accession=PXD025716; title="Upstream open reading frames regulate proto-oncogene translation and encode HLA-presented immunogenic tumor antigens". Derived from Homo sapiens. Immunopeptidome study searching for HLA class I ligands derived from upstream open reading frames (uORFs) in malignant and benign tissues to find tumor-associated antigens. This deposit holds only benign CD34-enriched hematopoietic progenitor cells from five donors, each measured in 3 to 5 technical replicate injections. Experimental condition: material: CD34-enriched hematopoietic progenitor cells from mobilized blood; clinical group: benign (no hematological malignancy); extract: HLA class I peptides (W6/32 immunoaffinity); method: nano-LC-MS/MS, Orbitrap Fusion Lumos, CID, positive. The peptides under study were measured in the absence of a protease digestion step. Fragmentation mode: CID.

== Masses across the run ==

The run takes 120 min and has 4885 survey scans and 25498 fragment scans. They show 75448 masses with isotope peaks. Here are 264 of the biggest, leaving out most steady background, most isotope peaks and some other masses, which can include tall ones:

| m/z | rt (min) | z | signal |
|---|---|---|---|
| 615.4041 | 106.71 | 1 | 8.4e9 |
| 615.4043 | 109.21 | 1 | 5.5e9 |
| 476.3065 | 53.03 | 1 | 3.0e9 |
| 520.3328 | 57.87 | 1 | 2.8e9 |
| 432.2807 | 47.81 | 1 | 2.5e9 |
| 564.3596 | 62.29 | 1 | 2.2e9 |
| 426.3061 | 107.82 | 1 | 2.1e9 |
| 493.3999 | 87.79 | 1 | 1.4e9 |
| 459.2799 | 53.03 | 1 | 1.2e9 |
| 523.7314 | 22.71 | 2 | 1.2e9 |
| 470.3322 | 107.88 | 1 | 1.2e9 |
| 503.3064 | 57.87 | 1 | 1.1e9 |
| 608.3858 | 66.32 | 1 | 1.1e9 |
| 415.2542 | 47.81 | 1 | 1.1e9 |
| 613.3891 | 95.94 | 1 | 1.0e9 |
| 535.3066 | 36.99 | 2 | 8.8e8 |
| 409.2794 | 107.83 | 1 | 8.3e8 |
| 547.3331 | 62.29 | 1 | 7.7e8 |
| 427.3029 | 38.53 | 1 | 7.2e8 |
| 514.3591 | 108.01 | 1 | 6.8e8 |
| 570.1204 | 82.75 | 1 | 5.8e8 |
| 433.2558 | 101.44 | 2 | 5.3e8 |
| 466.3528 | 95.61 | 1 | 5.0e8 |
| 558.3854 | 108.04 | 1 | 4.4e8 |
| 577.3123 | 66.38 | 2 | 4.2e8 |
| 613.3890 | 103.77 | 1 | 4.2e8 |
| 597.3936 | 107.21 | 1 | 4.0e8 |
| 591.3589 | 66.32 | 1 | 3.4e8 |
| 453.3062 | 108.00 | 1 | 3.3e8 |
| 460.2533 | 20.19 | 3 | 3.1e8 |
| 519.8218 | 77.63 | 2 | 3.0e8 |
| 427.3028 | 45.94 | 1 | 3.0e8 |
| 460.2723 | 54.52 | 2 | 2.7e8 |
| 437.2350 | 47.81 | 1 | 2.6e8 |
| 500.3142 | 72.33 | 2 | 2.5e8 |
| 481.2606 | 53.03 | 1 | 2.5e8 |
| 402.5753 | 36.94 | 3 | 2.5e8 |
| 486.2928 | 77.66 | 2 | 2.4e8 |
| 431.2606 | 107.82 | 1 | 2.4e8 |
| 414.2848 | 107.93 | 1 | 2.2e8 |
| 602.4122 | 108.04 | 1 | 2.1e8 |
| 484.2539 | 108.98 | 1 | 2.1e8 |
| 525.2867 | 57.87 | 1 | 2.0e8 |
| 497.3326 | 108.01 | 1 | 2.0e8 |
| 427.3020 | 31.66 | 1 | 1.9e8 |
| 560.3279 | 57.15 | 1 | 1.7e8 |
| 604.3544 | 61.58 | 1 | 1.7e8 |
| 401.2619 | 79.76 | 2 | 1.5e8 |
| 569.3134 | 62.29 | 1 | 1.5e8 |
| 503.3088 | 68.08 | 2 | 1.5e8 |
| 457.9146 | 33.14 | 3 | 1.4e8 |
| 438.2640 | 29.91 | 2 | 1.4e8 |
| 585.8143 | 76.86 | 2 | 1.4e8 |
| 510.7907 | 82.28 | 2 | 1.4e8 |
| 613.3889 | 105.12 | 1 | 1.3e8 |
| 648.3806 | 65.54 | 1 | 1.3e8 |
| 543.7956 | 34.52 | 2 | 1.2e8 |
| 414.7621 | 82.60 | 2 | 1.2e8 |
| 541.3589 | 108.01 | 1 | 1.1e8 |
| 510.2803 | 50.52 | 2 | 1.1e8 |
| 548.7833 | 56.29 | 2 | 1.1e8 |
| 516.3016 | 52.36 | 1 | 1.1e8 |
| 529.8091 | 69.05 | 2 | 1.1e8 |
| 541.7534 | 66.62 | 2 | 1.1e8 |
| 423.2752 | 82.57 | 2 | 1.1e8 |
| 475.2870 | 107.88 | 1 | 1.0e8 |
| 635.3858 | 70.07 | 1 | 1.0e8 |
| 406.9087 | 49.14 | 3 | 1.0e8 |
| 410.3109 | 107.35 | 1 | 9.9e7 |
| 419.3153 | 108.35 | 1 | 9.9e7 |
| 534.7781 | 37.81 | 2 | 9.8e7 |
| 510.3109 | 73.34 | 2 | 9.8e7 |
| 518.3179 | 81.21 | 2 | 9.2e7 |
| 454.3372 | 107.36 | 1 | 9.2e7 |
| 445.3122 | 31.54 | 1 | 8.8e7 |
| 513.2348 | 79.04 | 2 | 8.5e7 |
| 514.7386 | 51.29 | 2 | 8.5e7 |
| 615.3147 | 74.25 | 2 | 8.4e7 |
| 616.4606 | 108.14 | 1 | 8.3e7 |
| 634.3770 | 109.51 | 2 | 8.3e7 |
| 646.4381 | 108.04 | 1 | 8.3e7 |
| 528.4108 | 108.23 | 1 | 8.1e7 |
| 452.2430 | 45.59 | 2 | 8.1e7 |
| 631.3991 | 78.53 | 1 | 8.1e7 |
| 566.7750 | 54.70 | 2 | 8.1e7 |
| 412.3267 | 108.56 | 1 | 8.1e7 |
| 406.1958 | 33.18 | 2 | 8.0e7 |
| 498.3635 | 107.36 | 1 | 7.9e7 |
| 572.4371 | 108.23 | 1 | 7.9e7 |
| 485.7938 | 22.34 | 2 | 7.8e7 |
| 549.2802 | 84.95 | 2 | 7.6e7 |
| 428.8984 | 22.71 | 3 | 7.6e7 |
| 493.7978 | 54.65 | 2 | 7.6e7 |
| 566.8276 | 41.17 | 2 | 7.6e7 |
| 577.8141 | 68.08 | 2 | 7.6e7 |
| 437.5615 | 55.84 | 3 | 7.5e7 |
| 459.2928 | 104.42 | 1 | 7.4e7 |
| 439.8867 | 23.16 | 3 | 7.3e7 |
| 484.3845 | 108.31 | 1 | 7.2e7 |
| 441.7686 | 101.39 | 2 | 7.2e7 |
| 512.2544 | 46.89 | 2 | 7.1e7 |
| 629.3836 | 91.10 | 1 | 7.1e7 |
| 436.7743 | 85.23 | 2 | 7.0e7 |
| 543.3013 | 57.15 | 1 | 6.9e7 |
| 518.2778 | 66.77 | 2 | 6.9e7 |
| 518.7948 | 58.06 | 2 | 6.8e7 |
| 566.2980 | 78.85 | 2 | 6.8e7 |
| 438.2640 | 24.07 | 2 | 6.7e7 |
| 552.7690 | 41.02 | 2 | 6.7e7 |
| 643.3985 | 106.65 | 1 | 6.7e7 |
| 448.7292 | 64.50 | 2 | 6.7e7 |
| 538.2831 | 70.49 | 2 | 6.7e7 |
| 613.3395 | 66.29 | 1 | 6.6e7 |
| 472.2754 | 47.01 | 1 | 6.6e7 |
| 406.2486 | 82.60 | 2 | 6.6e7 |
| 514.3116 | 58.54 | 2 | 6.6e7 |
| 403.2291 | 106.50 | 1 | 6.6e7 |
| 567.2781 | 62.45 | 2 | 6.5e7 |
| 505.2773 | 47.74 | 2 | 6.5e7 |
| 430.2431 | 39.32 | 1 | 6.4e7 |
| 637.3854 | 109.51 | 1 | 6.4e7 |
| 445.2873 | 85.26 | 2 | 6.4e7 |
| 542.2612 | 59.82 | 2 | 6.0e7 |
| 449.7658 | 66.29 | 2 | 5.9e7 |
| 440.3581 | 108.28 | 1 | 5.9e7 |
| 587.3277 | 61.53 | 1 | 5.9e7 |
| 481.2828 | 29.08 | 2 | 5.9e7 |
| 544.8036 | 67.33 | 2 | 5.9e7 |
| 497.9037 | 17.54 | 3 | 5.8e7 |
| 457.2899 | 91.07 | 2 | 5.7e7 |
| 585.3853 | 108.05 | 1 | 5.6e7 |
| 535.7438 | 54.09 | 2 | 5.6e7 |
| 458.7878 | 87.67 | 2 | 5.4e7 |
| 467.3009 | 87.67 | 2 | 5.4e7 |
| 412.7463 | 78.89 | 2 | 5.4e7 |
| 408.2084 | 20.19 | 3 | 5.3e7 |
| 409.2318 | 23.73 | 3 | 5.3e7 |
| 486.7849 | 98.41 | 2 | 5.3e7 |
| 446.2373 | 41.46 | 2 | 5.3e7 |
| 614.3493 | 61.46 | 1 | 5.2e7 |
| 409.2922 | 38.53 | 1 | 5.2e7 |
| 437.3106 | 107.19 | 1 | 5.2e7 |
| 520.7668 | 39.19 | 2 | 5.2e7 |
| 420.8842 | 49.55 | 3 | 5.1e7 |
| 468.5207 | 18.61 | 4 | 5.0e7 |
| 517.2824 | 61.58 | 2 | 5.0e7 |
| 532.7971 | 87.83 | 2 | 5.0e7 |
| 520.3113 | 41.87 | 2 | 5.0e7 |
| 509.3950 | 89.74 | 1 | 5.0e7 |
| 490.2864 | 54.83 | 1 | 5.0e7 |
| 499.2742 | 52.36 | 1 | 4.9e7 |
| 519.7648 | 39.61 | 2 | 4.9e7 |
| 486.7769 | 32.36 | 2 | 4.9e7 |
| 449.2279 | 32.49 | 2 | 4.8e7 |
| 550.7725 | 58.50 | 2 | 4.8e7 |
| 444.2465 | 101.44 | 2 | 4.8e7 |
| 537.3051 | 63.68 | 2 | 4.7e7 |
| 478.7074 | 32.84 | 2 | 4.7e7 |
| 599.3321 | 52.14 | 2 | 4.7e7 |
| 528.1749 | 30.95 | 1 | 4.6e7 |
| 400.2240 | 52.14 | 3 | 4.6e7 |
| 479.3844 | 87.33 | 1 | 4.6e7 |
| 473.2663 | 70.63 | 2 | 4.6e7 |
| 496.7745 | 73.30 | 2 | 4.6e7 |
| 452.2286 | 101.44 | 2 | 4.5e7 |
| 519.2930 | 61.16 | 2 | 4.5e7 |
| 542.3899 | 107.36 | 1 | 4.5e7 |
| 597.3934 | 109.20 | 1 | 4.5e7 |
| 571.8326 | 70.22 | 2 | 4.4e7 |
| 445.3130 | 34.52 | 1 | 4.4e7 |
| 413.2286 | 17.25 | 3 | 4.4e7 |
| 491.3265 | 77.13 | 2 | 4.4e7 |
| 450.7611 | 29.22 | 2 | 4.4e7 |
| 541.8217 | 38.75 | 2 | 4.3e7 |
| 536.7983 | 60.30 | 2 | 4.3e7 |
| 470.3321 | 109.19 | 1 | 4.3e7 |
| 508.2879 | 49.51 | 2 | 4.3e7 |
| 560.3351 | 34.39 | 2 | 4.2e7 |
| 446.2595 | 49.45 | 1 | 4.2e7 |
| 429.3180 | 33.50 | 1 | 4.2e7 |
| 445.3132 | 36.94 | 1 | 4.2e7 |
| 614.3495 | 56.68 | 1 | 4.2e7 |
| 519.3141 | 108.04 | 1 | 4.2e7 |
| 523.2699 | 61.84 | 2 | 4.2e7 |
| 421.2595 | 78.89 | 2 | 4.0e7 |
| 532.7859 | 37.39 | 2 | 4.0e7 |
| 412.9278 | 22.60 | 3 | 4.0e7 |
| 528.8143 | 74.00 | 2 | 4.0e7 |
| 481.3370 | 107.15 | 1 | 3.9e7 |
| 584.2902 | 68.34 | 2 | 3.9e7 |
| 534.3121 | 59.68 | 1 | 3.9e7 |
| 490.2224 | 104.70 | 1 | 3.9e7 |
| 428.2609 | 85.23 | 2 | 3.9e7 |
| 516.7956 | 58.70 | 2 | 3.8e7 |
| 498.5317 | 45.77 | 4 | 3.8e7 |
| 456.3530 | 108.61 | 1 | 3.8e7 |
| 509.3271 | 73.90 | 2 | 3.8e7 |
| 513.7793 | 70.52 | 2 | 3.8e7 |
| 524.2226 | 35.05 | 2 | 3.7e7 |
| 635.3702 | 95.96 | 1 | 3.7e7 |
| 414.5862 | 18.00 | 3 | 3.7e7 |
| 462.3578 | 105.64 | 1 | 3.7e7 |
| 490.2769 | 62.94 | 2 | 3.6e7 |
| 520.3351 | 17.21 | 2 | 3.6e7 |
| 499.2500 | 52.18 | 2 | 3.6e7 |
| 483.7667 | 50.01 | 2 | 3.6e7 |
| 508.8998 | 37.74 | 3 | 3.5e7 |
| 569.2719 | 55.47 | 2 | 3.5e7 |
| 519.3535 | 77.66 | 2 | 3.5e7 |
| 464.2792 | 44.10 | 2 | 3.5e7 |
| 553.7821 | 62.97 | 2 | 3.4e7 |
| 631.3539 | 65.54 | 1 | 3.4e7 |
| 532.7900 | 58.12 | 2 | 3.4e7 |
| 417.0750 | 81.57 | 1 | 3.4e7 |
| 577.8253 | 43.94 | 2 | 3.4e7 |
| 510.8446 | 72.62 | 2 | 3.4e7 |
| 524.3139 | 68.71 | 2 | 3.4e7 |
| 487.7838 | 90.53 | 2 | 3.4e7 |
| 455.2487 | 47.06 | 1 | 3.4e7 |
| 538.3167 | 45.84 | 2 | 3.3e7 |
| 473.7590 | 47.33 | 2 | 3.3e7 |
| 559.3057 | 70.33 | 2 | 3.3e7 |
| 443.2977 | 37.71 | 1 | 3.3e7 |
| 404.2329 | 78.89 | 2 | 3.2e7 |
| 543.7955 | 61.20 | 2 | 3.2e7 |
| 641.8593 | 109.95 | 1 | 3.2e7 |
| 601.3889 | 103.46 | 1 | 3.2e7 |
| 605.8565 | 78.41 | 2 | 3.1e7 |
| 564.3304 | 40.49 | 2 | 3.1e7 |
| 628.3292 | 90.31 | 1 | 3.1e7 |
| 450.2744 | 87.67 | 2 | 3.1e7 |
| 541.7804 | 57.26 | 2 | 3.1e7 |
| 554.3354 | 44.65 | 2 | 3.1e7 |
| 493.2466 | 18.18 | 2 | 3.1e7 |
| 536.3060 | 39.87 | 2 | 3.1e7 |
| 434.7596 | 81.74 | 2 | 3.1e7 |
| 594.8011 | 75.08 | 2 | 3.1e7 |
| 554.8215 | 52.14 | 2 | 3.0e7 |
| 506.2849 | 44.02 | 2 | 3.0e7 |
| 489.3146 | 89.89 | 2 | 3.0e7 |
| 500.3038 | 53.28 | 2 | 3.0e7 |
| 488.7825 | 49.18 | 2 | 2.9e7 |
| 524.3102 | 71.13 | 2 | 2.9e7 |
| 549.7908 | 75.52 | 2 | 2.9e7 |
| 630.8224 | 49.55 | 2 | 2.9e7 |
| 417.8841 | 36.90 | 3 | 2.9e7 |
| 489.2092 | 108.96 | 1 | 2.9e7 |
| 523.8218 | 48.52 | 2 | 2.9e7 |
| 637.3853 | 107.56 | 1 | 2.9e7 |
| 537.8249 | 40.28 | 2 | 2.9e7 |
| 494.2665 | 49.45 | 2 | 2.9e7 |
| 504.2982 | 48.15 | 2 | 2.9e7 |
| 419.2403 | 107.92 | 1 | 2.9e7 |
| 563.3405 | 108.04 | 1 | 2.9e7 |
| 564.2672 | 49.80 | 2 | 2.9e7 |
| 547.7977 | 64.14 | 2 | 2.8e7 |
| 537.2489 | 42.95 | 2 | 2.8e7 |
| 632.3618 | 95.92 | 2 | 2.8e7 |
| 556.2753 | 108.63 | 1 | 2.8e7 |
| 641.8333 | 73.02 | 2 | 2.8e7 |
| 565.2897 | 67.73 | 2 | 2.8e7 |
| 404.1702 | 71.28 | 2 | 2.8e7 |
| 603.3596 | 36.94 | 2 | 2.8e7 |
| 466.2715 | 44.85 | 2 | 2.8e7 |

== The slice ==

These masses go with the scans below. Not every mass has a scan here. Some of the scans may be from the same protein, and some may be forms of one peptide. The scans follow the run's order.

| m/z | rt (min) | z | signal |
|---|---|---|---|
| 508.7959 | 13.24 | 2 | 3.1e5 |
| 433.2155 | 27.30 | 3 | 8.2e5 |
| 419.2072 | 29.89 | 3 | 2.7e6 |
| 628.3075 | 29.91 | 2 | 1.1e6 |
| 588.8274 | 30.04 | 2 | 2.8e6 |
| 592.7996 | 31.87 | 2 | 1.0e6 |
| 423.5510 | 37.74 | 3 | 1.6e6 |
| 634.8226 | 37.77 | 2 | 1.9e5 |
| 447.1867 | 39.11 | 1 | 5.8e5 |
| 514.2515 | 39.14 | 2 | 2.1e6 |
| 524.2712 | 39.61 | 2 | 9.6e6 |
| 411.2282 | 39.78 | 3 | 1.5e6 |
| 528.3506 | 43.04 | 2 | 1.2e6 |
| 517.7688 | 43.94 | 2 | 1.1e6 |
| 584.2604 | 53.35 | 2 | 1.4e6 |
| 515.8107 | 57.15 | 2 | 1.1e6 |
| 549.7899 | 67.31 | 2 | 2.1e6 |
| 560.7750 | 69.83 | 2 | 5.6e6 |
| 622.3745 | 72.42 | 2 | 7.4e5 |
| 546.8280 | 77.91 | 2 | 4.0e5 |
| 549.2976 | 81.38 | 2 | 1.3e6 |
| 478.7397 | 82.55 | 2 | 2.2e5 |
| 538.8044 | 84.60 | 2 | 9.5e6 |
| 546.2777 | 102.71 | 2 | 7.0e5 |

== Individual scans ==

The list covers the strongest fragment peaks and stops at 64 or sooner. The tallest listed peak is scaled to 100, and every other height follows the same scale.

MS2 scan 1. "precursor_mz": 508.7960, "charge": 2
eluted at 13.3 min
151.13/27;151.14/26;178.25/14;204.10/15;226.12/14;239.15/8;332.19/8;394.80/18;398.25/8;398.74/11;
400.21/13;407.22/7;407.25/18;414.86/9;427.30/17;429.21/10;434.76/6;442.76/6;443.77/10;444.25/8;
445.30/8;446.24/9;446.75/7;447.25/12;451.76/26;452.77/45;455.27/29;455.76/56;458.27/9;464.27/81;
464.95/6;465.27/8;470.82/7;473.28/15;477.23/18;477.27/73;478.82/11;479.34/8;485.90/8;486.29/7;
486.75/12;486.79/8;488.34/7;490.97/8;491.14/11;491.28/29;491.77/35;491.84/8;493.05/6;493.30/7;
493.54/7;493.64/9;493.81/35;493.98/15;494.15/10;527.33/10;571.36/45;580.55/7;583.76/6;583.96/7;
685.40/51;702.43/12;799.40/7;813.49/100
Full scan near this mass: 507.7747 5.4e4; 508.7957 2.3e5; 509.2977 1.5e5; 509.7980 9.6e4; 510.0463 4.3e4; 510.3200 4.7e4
ID: VRTTINKNA (confidence 99%)
Peak assignments:
* 813.49 = b(7)
* 464.27 = b(8)++
* 455.76 = b(8)-NH3++
* 685.40 = b(6)
* 571.36 = b(5)
* 455.27 = b(8)-H2O++
* 407.25 = b(7)++
* 204.10 = y(2)
* 398.74 = b(7)-NH3++
* 429.21 = y(4)-NH3
* 458.27 = b(4)
* 446.24 = y(4)
* 239.15 = b(2)-NH3
* 398.25 = b(7)-H2O++
* 332.19 = y(3)

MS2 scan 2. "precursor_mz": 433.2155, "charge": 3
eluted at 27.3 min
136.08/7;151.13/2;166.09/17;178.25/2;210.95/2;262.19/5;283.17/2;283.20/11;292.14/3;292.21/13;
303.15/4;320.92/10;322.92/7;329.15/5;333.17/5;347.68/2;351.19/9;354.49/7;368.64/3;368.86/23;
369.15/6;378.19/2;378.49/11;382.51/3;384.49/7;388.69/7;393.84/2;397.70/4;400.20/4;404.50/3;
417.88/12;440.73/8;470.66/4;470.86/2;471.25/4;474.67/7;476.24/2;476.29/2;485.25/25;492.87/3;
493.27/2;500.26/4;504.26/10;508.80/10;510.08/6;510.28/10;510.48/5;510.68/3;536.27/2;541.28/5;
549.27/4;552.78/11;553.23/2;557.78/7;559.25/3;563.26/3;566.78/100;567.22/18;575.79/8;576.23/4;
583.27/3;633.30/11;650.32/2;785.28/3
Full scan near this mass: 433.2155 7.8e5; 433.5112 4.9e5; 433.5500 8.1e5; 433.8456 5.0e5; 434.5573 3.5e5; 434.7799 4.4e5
ID: ARFEEKHAYF (confidence 90%)
Peak assignments:
* 566.78 = b(9)++
* 485.25 = b(8)++
* 166.09 = y(1)
* 633.30 = b(5)
* 504.26 = b(4)
* 440.73 = b(7)-H2O++
* 136.08 = immonium Y
* 388.69 = y(6)-H2O++
* 557.78 = b(9)-H2O++
* 333.17 = y(5)++
* 329.15 = y(2)
* 397.70 = y(6)++
* 500.26 = int(KHAY)
* 476.24 = b(8)-H2O++

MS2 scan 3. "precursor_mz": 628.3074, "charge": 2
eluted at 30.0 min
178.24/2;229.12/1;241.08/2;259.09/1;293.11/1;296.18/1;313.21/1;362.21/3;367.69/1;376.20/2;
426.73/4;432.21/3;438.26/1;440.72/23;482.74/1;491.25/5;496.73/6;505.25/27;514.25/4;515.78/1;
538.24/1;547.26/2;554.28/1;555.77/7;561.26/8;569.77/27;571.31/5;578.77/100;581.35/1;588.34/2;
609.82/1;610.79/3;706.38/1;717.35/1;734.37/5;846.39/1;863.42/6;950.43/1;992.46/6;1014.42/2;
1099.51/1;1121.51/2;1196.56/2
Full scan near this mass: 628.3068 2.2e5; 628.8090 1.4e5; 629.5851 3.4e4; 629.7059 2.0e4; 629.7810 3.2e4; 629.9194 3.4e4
ID: RRFQYEEEV (confidence 99%)
Peak assignments:
* 569.77 = b(8)++
* 505.25 = b(7)++
* 440.72 = b(6)++
* 561.26 = b(8)-NH3++
* 496.73 = b(7)-NH3++
* 992.46 = b(7)-NH3
* 863.42 = b(6)-NH3
* 734.37 = b(5)-NH3
* 571.31 = b(4)-NH3
* 432.21 = b(6)-NH3++
* 241.08 = int(EE-H2O)
* 588.34 = b(4)
* 1121.51 = b(8)-NH3
* 376.20 = b(5)++
* 293.11 = int(YE)
* 296.18 = b(2)-NH3
* 259.09 = int(EE)
* 1099.51 = y(8)
* 229.12 = y(2)-H2O
* 313.21 = b(2)
* 367.69 = b(5)-NH3++

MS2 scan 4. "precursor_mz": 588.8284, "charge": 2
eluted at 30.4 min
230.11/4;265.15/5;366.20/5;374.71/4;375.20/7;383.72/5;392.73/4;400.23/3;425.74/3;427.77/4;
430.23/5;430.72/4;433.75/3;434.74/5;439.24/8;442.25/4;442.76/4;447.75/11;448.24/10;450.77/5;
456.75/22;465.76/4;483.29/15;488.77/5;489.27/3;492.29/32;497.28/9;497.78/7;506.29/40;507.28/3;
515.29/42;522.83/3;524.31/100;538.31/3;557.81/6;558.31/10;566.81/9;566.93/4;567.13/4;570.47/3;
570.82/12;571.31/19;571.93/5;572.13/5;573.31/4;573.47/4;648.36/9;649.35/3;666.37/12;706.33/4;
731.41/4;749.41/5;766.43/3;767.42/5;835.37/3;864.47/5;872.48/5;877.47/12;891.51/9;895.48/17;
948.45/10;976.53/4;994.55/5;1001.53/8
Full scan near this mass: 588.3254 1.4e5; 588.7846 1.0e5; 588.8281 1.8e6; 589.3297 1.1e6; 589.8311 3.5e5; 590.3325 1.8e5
ID: ERRLQTQVF (confidence 99%)
Peak assignments:
* 524.31 = y(8)++
* 506.29 = b(8)++
* 456.75 = b(7)++
* 895.48 = b(7)-NH3
* 666.37 = b(5)-NH3
* 447.75 = b(7)-H2O++
* 448.24 = b(7)-NH3++
* 891.51 = y(7)
* 497.28 = b(8)-H2O++
* 497.78 = b(8)-NH3++
* 375.20 = y(3)-H2O
* 767.42 = b(6)-NH3
* 994.55 = b(8)-NH3
* 383.72 = b(6)-H2O++
* 265.15 = y(2)
* 230.11 = int(QT)
* 442.25 = b(3)
* 392.73 = b(6)++
* 766.43 = b(6)-H2O
* 538.31 = b(4)-NH3

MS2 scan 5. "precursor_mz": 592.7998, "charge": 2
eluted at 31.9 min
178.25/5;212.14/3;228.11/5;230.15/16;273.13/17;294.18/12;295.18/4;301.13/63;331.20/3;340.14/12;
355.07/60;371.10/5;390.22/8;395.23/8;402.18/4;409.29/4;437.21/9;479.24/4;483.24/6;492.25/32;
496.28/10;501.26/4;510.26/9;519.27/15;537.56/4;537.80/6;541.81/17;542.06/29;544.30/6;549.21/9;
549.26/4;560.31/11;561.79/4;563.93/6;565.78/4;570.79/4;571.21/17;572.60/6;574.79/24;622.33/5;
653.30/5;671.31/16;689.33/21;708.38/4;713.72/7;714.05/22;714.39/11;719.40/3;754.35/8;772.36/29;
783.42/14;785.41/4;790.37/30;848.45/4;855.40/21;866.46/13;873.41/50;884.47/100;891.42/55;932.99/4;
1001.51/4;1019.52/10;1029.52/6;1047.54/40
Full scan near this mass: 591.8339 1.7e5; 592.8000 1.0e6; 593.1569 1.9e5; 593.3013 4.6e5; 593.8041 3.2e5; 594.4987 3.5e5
ID: HYTSSITTKF (confidence 99%)
Peak assignments:
* 884.47 = y(8)
* 301.13 = b(2)
* 891.42 = b(8)
* 873.41 = b(8)-H2O
* 1047.54 = y(9)
* 790.37 = b(7)
* 772.36 = b(7)-H2O
* 689.33 = b(6)
* 273.13 = a(2)
* 671.31 = b(6)-H2O
* 230.15 = int(TK)
* 783.42 = y(7)
* 866.46 = y(8)-H2O
* 294.18 = y(2)
* 1019.52 = b(9)
* 496.28 = y(4)
* 437.21 = b(8)-H2O++
* 510.26 = b(9)++
* 395.23 = y(3)
* 1029.52 = y(9)-H2O
* 402.18 = b(3)
* 501.26 = b(9)-H2O++
* 1001.51 = b(9)-H2O
* 331.20 = int(TTK)
* 212.14 = int(TK-H2O)

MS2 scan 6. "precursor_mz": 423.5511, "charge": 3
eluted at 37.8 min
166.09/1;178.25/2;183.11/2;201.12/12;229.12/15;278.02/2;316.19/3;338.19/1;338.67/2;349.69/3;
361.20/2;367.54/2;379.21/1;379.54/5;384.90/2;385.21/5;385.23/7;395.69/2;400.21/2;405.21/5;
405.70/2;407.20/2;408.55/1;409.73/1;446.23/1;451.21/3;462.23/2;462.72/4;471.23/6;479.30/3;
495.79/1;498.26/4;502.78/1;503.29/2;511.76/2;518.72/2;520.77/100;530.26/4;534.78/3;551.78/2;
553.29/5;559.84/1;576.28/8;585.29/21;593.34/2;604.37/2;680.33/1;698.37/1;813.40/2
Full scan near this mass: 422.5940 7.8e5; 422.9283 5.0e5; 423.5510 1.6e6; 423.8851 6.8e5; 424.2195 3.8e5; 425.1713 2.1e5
ID: VEVQDSIHRW (confidence 99%)
Peak assignments:
* 520.77 = y(8)++
* 585.29 = y(9)++
* 229.12 = b(2)
* 201.12 = a(2)
* 576.28 = y(9)-H2O++
* 471.23 = y(7)++
* 462.72 = y(7)-NH3++
* 498.26 = y(3)
* 349.69 = y(5)++
* 813.40 = y(6)
* 407.20 = y(6)++
* 462.23 = y(7)-H2O++
* 361.20 = y(2)
* 511.76 = y(8)-H2O++
* 338.19 = int(SIH)
* 698.37 = y(5)

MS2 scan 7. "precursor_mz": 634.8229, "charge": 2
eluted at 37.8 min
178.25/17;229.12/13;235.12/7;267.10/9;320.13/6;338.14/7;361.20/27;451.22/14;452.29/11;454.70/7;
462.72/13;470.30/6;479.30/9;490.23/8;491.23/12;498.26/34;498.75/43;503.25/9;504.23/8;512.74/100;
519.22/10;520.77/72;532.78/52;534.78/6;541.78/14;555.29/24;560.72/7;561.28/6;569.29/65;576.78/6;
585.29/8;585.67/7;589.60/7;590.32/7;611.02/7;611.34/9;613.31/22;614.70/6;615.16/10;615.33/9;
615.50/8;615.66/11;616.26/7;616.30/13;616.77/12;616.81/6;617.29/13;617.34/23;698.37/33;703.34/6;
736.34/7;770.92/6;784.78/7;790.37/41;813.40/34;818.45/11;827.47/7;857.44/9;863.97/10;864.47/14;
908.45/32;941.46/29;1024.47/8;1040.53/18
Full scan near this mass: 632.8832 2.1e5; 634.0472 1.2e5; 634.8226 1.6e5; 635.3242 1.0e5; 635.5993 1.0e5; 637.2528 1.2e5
Same neutral mass as scan 6, at another charge and at about the same time. The peaks in common include that scan's b(2), y(2), y(3), y(5), y(6), y(8)++ and y(9)++.
ID: VEVQDSIHRW (confidence 99%)
Peak assignments:
* 520.77 = y(8)++
* 532.78 = b(9)++
* 498.26 = y(3)
* 813.40 = y(6)
* 698.37 = y(5)
* 908.45 = b(8)
* 941.46 = y(7)
* 361.20 = y(2)
* 1040.53 = y(8)
* 229.12 = b(2)
* 462.72 = y(7)-NH3++
* 611.34 = y(4)
* 585.29 = y(9)++

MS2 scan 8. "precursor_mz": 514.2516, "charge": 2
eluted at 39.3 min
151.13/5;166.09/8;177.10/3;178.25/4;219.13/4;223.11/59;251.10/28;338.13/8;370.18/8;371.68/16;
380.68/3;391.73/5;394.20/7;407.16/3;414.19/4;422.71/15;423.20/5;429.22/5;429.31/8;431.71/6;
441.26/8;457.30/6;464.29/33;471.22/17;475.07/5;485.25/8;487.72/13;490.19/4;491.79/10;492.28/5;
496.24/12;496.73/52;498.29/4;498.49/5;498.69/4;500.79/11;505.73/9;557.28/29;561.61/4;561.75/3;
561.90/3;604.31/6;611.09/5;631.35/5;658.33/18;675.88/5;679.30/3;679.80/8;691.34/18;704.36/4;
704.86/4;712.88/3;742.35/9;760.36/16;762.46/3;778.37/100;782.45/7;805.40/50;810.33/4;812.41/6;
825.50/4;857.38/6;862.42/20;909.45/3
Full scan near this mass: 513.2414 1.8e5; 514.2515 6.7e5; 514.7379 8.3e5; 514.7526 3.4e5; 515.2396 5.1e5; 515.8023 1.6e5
ID: SRNAQTFGF (confidence 99%)
Peak assignments:
* 223.11 = y(2)
* 805.40 = b(7)
* 557.28 = b(5)
* 862.42 = b(8)
* 658.33 = b(6)
* 471.22 = y(4)
* 422.71 = b(8)-H2O++
* 370.18 = y(3)
* 166.09 = y(1)
* 394.20 = b(7)-H2O++
* 431.71 = b(8)++
* 423.20 = b(8)-NH3++
* 429.22 = b(4)
Probable co-eluting peptide: SYSSTFHSL, charge 2, m/z 514.74; its peaks: y(2) 219.13, b(2) 251.10, b(3) 338.13, y(5) 604.31, y(6) 691.34, y(7) 778.37

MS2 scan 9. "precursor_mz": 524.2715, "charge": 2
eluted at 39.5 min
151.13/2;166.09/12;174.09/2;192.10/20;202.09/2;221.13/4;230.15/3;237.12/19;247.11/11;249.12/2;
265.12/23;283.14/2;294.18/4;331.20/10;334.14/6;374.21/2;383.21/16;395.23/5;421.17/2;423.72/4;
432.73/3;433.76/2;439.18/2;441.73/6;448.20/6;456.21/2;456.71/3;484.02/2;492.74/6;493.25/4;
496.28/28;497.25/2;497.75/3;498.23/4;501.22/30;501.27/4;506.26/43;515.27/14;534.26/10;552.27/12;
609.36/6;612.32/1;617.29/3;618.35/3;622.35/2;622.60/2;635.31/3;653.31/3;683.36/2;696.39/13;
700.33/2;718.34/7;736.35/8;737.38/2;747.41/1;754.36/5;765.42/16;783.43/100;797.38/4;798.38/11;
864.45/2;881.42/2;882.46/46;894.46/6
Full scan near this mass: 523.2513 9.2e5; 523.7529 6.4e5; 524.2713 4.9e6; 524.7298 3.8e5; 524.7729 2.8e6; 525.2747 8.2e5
Compared with scan 5, this peptide measures about 137.06 Da lighter. Shared peaks include that scan's y(2), y(3), y(4) and y(7). Moved by the same mass: that scan's b(3) to 265.12 (b(2) here), b(6) to 552.27 (b(5) here), b(7) to 653.31 (b(6) here), b(8) to 754.36 (b(7) here), b(9) to 882.46 (b(8) here).
ID: YTSSITTKF (confidence 99%)
Peak assignments:
* 783.43 = y(7)
* 882.46 = b(8)
* 496.28 = y(4)
* 265.12 = b(2)
* 237.12 = a(2)
* 383.21 = y(7)-H2O++
* 765.42 = y(7)-H2O
* 515.27 = parent-H2O++
* 696.39 = y(6)
* 552.27 = b(5)
* 166.09 = y(1)
* 247.11 = b(2)-H2O
* 331.20 = int(TTK)
* 534.26 = b(5)-H2O
* 736.35 = b(7)-H2O
* 609.36 = y(5)
* 441.73 = b(8)++
* 334.14 = b(3)-H2O
* 754.36 = b(7)
* 395.23 = y(3)
* 294.18 = y(2)
* 653.31 = b(6)
* 635.31 = b(6)-H2O
* 230.15 = int(TK)
* 432.73 = b(8)-H2O++
* 421.17 = b(4)-H2O
* 864.45 = b(8)-H2O
* 439.18 = b(4)

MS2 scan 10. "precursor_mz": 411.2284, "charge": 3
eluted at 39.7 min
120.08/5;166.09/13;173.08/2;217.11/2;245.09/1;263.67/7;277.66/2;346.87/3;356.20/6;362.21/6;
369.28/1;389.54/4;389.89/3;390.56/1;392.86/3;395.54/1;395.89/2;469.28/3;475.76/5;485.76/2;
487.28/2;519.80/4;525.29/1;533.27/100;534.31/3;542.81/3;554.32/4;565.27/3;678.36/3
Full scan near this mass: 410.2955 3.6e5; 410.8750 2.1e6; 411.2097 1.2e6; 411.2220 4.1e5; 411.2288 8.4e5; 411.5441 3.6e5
ID: FRLHIRNEF (confidence 60%); else FRIHLRNEF (confidence 35%)
Leucine and isoleucine cannot be told apart here.
Peak assignments under the best match:
* 166.09 = y(1)
* 362.21 = y(8)+++
* 120.08 = immonium F
* 554.32 = b(4)
* 565.27 = y(4)
* 542.81 = y(8)++
* 678.36 = y(5)
* 469.28 = b(7)++
* 277.66 = b(4)++
* 525.29 = b(8)-NH3++

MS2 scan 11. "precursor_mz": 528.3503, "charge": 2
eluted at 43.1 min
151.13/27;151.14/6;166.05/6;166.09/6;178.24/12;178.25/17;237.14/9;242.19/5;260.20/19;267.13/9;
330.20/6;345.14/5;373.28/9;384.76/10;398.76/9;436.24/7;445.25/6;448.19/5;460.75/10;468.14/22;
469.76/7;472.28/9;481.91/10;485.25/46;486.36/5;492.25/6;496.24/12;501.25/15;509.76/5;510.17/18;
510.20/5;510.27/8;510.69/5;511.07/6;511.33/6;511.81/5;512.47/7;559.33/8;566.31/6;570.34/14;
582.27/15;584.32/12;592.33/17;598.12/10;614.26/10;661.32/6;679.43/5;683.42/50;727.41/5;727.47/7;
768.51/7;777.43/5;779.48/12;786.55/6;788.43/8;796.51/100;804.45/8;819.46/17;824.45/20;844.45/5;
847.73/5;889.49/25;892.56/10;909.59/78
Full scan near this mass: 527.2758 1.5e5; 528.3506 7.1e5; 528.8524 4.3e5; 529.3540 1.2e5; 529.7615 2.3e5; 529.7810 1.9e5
ID: NRSIVLLLK (confidence 70%); else AVKRDLLIK (confidence 15%); else DLRGKILIK (confidence 10%)
The fragments do not clearly separate these candidates.
Peak assignments under the best match:
* 796.51 = b(7)
* 909.59 = b(8)
* 683.42 = b(6)
* 260.20 = y(2)
* 570.34 = b(5)
* 779.48 = b(7)-NH3
* 892.56 = b(8)-NH3
* 398.76 = b(7)++
* 373.28 = y(3)
* 768.51 = a(7)
* 242.19 = y(2)-H2O
* 486.36 = y(4)

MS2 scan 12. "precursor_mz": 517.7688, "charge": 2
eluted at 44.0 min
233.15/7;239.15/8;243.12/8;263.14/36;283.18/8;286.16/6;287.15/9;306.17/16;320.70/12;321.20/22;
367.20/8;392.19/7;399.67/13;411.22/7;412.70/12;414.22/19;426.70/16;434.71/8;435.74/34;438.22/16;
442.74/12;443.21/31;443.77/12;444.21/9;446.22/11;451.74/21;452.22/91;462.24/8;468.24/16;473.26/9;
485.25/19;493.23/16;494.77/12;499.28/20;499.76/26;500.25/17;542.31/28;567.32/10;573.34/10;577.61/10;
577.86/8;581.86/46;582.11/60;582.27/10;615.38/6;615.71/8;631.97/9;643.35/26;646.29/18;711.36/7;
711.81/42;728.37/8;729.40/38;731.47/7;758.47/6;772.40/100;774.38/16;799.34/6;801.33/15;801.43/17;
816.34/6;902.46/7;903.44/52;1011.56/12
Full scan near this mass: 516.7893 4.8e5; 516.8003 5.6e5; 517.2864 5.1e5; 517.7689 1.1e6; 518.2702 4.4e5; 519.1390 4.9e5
ID: ARSNLTEML (confidence 99%)
Peak assignments:
* 772.40 = b(7)
* 452.22 = b(8)++
* 903.44 = b(8)
* 263.14 = y(2)
* 443.21 = b(8)-H2O++
* 542.31 = b(5)
* 643.35 = b(6)
* 493.23 = y(4)
* 392.19 = y(3)

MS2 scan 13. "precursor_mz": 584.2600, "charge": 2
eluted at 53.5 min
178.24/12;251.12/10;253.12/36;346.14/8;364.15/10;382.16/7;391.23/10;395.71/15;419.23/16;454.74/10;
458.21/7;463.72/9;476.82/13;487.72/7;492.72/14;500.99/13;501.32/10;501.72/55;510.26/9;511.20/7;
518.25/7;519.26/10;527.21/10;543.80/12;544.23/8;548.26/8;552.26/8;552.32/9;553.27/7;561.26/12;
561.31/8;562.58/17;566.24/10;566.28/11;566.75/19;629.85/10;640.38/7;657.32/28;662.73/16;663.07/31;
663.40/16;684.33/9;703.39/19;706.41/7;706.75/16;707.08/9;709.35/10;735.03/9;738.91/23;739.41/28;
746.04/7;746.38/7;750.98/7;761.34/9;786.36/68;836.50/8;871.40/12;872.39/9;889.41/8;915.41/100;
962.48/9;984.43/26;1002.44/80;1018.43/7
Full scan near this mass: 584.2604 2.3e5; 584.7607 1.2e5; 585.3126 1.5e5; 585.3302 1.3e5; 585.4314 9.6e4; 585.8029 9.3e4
ID: MFQHIEESF (confidence 99%)
Peak assignments:
* 915.41 = b(7)
* 1002.44 = b(8)
* 786.36 = b(6)
* 501.72 = b(8)++
* 253.12 = y(2)
* 657.32 = b(5)
* 984.43 = b(8)-H2O
* 492.72 = b(8)-H2O++
* 871.40 = y(7)-H2O
* 527.21 = b(4)-NH3
* 251.12 = a(2)
* 364.15 = y(3)-H2O
* 761.34 = y(6)
* 872.39 = y(7)-NH3
* 889.41 = y(7)
* 544.23 = b(4)
* 382.16 = y(3)
* 511.20 = y(4)
* 458.21 = b(7)++

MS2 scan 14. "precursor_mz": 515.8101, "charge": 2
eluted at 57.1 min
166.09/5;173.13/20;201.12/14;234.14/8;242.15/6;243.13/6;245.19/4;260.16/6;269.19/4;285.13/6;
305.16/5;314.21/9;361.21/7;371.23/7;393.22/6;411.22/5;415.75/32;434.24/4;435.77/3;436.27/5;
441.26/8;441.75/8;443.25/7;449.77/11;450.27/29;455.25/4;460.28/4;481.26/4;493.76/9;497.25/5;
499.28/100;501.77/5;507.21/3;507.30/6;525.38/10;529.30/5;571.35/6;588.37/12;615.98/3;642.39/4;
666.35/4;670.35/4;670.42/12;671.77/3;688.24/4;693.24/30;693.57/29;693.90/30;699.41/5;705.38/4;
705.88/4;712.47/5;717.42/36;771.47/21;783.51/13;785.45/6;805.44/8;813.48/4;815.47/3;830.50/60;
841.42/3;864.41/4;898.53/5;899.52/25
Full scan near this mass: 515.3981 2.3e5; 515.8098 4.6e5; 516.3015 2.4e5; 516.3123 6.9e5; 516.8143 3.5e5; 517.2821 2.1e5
ID: SLIEKVTQL (confidence 99%)
Peak assignments:
* 830.50 = y(7)
* 717.42 = y(6)
* 415.75 = y(7)++
* 450.27 = b(8)++
* 899.52 = b(8)
* 771.47 = b(7)
* 173.13 = a(2)
* 201.12 = b(2)
* 670.42 = b(6)
* 588.37 = y(5)
* 314.21 = b(3)
* 441.26 = b(8)-H2O++
* 441.75 = b(8)-NH3++
* 371.23 = int(IEK)
* 361.21 = y(3)
* 443.25 = b(4)
* 507.30 = parent-NH3++
* 242.15 = y(2)-H2O
* 260.16 = y(2)
* 571.35 = b(5)
* 243.13 = y(2)-NH3
* 699.41 = y(6)-H2O
* 813.48 = y(7)-NH3
* 460.28 = y(4)

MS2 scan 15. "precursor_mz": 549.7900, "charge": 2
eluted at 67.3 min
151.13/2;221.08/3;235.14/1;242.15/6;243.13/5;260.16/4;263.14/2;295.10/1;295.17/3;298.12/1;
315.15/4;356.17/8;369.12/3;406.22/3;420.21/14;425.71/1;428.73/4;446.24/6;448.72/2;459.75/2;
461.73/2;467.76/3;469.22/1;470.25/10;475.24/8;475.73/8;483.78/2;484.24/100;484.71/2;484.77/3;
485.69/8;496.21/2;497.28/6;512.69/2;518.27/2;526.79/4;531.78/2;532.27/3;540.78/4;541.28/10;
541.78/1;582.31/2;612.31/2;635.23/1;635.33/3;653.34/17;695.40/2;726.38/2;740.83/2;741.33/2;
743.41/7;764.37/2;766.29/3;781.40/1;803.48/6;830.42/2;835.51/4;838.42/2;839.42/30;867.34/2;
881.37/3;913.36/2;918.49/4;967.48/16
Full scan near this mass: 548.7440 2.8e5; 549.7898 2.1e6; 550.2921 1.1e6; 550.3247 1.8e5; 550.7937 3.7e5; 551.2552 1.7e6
ID: FAHPSLWQL (confidence 99%)
Peak assignments:
* 484.24 = b(8)++
* 839.42 = b(7)
* 653.34 = b(6)
* 967.48 = b(8)
* 420.21 = b(7)++
* 541.28 = parent-NH3++
* 475.73 = b(8)-NH3++
* 356.17 = b(3)
* 475.24 = b(8)-H2O++
* 743.41 = y(6)
* 446.24 = y(3)
* 242.15 = y(2)-H2O
* 243.13 = y(2)-NH3
* 260.16 = y(2)
* 540.78 = parent-H2O++
* 315.15 = int(WQ)
* 635.33 = b(6)-H2O
* 726.38 = y(6)-NH3
* 612.31 = int(PSLWQ)

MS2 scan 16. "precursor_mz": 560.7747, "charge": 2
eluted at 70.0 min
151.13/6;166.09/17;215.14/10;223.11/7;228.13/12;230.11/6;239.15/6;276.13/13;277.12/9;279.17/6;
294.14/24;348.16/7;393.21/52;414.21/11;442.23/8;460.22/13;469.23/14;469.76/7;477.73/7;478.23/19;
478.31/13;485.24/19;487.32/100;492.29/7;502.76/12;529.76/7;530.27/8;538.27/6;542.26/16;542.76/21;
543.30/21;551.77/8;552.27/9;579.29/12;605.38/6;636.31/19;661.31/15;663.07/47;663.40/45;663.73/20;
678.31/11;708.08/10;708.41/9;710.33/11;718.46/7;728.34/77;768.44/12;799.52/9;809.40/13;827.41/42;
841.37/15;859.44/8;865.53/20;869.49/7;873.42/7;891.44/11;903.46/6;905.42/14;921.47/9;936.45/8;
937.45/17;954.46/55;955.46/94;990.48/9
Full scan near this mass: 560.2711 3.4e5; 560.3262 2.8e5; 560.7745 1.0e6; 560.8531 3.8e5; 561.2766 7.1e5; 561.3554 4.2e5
ID: TQPGTGWVQF (confidence 99%)
Peak assignments:
* 955.46 = b(9)
* 728.34 = b(7)
* 393.21 = y(3)
* 827.41 = b(8)
* 294.14 = y(2)
* 636.31 = y(5)
* 485.24 = b(5)
* 166.09 = y(1)
* 937.45 = b(9)-H2O
* 542.26 = b(6)
* 276.13 = y(2)-H2O
* 809.40 = b(8)-H2O
* 579.29 = y(4)
* 228.13 = int(VQ)
* 891.44 = y(8)
* 710.33 = b(7)-H2O
* 277.12 = y(2)-NH3
* 552.27 = parent-H2O++ isotope
* 551.77 = parent-H2O++
* 873.42 = y(8)-H2O
* 230.11 = b(2)

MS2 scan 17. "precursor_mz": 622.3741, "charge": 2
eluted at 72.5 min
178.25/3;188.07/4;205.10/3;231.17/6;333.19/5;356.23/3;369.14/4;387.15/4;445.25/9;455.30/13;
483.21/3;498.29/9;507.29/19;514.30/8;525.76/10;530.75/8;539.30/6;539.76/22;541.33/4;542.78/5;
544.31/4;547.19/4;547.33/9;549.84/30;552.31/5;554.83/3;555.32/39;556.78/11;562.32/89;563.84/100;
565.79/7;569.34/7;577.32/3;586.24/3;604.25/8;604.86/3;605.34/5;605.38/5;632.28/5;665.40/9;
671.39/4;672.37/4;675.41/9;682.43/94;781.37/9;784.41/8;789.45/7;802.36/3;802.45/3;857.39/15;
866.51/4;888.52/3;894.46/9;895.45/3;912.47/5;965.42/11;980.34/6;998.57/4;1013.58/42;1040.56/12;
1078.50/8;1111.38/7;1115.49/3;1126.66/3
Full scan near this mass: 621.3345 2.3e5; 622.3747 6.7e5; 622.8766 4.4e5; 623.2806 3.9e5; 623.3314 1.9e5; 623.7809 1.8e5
ID: KQVVNIPSFIV (confidence 99%)
Peak assignments:
* 563.84 = b(10)++
* 682.43 = b(6)
* 562.32 = y(5)
* 1013.58 = b(9)
* 555.32 = b(10)-NH3++
* 507.29 = b(9)++
* 455.30 = b(4)
* 665.40 = b(6)-NH3
* 498.29 = b(9)-H2O++
* 675.41 = y(6)
* 445.25 = int(IPSF)
* 789.45 = y(7)
* 569.34 = b(5)
* 231.17 = y(2)
* 552.31 = b(5)-NH3
* 544.31 = y(5)-H2O
* 866.51 = b(8)
* 554.83 = b(10)-H2O++
* 888.52 = y(8)
* 356.23 = b(3)
* 1126.66 = b(10)

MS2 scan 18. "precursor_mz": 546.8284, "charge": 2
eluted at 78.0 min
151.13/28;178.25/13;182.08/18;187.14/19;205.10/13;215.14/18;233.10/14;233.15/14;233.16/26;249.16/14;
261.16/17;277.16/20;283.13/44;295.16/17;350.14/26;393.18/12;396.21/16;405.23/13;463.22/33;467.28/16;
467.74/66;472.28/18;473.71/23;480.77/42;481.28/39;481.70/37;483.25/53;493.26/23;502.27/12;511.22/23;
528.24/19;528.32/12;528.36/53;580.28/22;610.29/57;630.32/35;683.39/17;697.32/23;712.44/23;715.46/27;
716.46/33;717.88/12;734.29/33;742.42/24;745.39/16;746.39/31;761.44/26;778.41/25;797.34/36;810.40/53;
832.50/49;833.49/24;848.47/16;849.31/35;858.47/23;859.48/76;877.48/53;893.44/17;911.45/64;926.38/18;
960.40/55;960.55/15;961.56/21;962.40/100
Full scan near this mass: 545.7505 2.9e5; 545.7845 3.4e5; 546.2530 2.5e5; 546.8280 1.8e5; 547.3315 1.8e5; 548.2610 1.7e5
ID: FLMKLQSLL (confidence 85%)
Peak assignments:
* 832.50 = y(7)
* 481.28 = b(8)++
* 233.16 = a(2)
* 761.44 = b(6)
* 961.56 = b(8)
* 472.28 = b(8)-H2O++
* 261.16 = b(2)
* 848.47 = b(7)

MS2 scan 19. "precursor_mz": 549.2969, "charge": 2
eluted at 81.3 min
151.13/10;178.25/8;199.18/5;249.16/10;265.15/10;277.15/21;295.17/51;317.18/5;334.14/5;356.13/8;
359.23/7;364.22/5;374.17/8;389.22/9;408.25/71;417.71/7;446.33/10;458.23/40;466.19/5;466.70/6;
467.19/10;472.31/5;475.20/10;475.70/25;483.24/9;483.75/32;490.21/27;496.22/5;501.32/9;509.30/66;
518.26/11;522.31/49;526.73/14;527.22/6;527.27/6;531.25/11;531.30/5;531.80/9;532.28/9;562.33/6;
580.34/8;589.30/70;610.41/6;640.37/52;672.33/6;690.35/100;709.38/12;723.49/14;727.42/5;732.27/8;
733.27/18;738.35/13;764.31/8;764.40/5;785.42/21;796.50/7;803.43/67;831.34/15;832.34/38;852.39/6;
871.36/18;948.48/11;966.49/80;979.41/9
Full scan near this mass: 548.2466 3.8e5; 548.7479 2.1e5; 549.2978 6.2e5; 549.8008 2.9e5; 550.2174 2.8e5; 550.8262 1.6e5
ID: FLQEATLYL (confidence 99%)
Peak assignments:
* 690.35 = b(6)
* 966.49 = b(8)
* 408.25 = y(3)
* 589.30 = b(5)
* 803.43 = b(7)
* 509.30 = y(4)
* 295.17 = y(2)
* 785.42 = b(7)-H2O
* 277.15 = y(2)-H2O
* 709.38 = y(6)
* 948.48 = b(8)-H2O
* 518.26 = b(4)
* 389.22 = b(3)
* 580.34 = y(5)
* 562.33 = y(5)-H2O
* 672.33 = b(6)-H2O

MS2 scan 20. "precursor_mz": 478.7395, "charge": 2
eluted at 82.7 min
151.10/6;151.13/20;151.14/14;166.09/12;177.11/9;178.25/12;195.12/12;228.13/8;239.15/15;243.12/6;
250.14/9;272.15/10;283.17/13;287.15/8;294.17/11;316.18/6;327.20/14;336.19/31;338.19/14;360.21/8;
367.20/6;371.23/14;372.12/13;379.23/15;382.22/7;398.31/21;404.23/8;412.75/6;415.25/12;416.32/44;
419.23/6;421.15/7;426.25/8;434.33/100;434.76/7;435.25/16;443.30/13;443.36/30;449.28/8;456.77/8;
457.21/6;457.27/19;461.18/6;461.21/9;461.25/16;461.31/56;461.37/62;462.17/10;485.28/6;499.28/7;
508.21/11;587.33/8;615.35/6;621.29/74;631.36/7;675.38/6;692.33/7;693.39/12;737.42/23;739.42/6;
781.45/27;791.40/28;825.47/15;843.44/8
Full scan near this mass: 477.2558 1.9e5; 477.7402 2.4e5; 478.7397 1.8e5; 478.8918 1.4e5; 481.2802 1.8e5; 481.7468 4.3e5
ID: DYTGALAVF (confidence 95%)
Peak assignments:
* 621.29 = b(6)
* 336.19 = y(3)
* 791.40 = b(8)
* 166.09 = y(1)
* 508.21 = b(5)
* 449.28 = y(4)
* 692.33 = b(7)

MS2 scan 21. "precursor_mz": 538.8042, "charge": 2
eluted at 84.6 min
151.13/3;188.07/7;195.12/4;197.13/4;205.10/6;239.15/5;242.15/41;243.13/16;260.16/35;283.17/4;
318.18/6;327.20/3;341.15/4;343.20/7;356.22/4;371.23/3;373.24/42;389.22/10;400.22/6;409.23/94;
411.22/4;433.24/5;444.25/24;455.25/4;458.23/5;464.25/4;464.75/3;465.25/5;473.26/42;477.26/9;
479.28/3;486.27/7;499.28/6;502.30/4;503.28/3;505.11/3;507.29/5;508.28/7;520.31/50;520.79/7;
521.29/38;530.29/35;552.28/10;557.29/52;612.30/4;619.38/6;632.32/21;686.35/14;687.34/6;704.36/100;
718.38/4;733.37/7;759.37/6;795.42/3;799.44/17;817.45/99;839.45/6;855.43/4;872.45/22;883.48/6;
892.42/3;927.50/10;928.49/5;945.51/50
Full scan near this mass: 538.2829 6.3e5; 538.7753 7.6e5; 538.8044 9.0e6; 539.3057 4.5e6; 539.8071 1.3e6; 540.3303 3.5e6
ID: QLSEVFIQL (confidence 99%)
Peak assignments:
* 704.36 = b(6)
* 817.45 = b(7)
* 557.29 = b(5)
* 945.51 = b(8)
* 520.31 = y(4)
* 373.24 = y(3)
* 242.15 = b(2)
* 260.16 = y(2)
* 530.29 = parent-NH3++
* 799.44 = b(7)-H2O
* 243.13 = y(2)-NH3
* 686.35 = b(6)-H2O
* 927.50 = b(8)-H2O
* 389.22 = int(FIQ)
* 619.38 = y(5)
* 458.23 = b(4)
* 502.30 = y(4)-H2O
* 356.22 = y(3)-NH3
* 503.28 = y(4)-NH3

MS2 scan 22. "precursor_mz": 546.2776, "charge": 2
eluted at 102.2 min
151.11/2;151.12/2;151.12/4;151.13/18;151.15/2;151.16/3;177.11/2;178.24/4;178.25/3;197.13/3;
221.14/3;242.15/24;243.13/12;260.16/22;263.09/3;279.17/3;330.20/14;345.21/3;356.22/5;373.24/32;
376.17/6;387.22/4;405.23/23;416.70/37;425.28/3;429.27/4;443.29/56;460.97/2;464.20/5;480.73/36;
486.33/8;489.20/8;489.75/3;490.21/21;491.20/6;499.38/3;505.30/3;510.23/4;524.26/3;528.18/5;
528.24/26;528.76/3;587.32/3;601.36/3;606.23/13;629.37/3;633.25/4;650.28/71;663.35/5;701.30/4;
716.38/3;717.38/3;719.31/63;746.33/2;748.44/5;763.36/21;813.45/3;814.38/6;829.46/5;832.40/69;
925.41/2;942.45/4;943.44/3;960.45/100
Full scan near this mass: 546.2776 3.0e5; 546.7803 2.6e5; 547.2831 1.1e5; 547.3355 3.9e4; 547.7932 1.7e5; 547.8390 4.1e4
ID: MMLDDLLQL (confidence 99%)
Peak assignments:
* 960.45 = b(8)
* 832.40 = b(7)
* 719.31 = b(6)
* 373.24 = y(3)
* 242.15 = y(2)-H2O
* 260.16 = y(2)
* 606.23 = b(5)
* 243.13 = y(2)-NH3
* 486.33 = y(4)
* 491.20 = b(4)
* 814.38 = b(7)-H2O
* 376.17 = b(3)
* 829.46 = y(7)
* 356.22 = y(3)-NH3
* 701.30 = b(6)-H2O
* 942.45 = b(8)-H2O
* 943.44 = b(8)-NH3
* 601.36 = y(5)
* 716.38 = y(6)
* 263.09 = b(2)

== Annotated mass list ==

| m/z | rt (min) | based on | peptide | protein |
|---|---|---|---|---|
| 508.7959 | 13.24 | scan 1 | VRTTINKNA | RPL28 |
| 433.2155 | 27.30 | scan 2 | ARFEEKHAYF | CRNKL1 |
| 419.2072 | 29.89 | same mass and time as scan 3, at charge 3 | RRFQYEEEV | CRNKL1 |
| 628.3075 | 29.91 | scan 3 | RRFQYEEEV | CRNKL1 |
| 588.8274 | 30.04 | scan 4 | ERRLQTQVF | RPS9 |
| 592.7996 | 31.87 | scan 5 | HYTSSITTKF | PNPLA8 |
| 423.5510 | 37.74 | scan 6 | VEVQDSIHRW | RIN3 |
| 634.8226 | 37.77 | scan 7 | VEVQDSIHRW | RIN3 |
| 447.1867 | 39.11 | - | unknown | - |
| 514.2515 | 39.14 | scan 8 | SRNAQTFGF | DIAPH3 |
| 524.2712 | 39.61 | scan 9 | YTSSITTKF | PNPLA8 |
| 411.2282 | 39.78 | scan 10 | FRLHIRNEF (I or L uncertain) | DIAPH3 (or a close relative) |
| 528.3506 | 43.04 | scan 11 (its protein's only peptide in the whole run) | NRSIVLLLK (uncertain) | CABIN1, if the peptide is right (rests on one peptide) |
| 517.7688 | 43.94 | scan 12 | ARSNLTEML | RIN3 |
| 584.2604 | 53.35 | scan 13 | MFQHIEESF | SMARCA2 (or a close relative) |
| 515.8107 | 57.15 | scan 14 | SLIEKVTQL | KIF15 |
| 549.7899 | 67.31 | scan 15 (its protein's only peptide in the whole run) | FAHPSLWQL | NUP85 (rests on one peptide) |
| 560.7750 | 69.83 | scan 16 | TQPGTGWVQF | NECAP2 |
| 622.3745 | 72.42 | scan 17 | KQVVNIPSFIV | RPS9 |
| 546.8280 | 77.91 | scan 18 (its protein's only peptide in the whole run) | FLMKLQSLL | DYNC1LI1 (rests on one peptide) |
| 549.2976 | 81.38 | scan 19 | FLQEATLYL | USP24 |
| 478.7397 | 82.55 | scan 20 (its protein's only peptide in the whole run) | DYTGALAVF | F8A1 (rests on one peptide) |
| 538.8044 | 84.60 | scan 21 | QLSEVFIQL | SMARCA2 (or a close relative) |
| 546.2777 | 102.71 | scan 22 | MMLDDLLQL | CCT7 |

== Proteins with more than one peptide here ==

- Scans 2 and 3: 2 peptides of Crooked neck-like protein 1 (CRNKL1, Q9BZJ0). These scans cover residues 383-392 and 476-484 of its 848 residues.
- Scans 4 and 17: 2 peptides of Small ribosomal subunit protein uS4 (RPS9, P46781). These scans cover residues 107-115 and 139-149 of its 194 residues.
- Scans 5 and 9: 2 peptides of Calcium-independent phospholipase A2-gamma (PNPLA8, Q9NP80). These scans cover residues 191-200 of its 782 residues.
- Scans 6, 7 and 12: 2 peptides of Ras and Rab interactor 3 (RIN3, Q8TB24). These scans cover residues 796-804 and 851-860 of its 985 residues.
- Scans 8 and 10: 2 peptides of Protein diaphanous homolog 3 (DIAPH3, Q9NSV4). These scans cover residues 357-365 and 854-862 of its 1193 residues. 1 of the peptides could also come from a close relative.
- Scans 13 and 21: 2 peptides of SWI/SNF-related matrix-associated actin-dependent regulator of chromatin subfamily A member 2 (SMARCA2, P51531). These scans cover residues 1021-1029 and 1422-1430 of its 1590 residues. Each could also come from a close relative.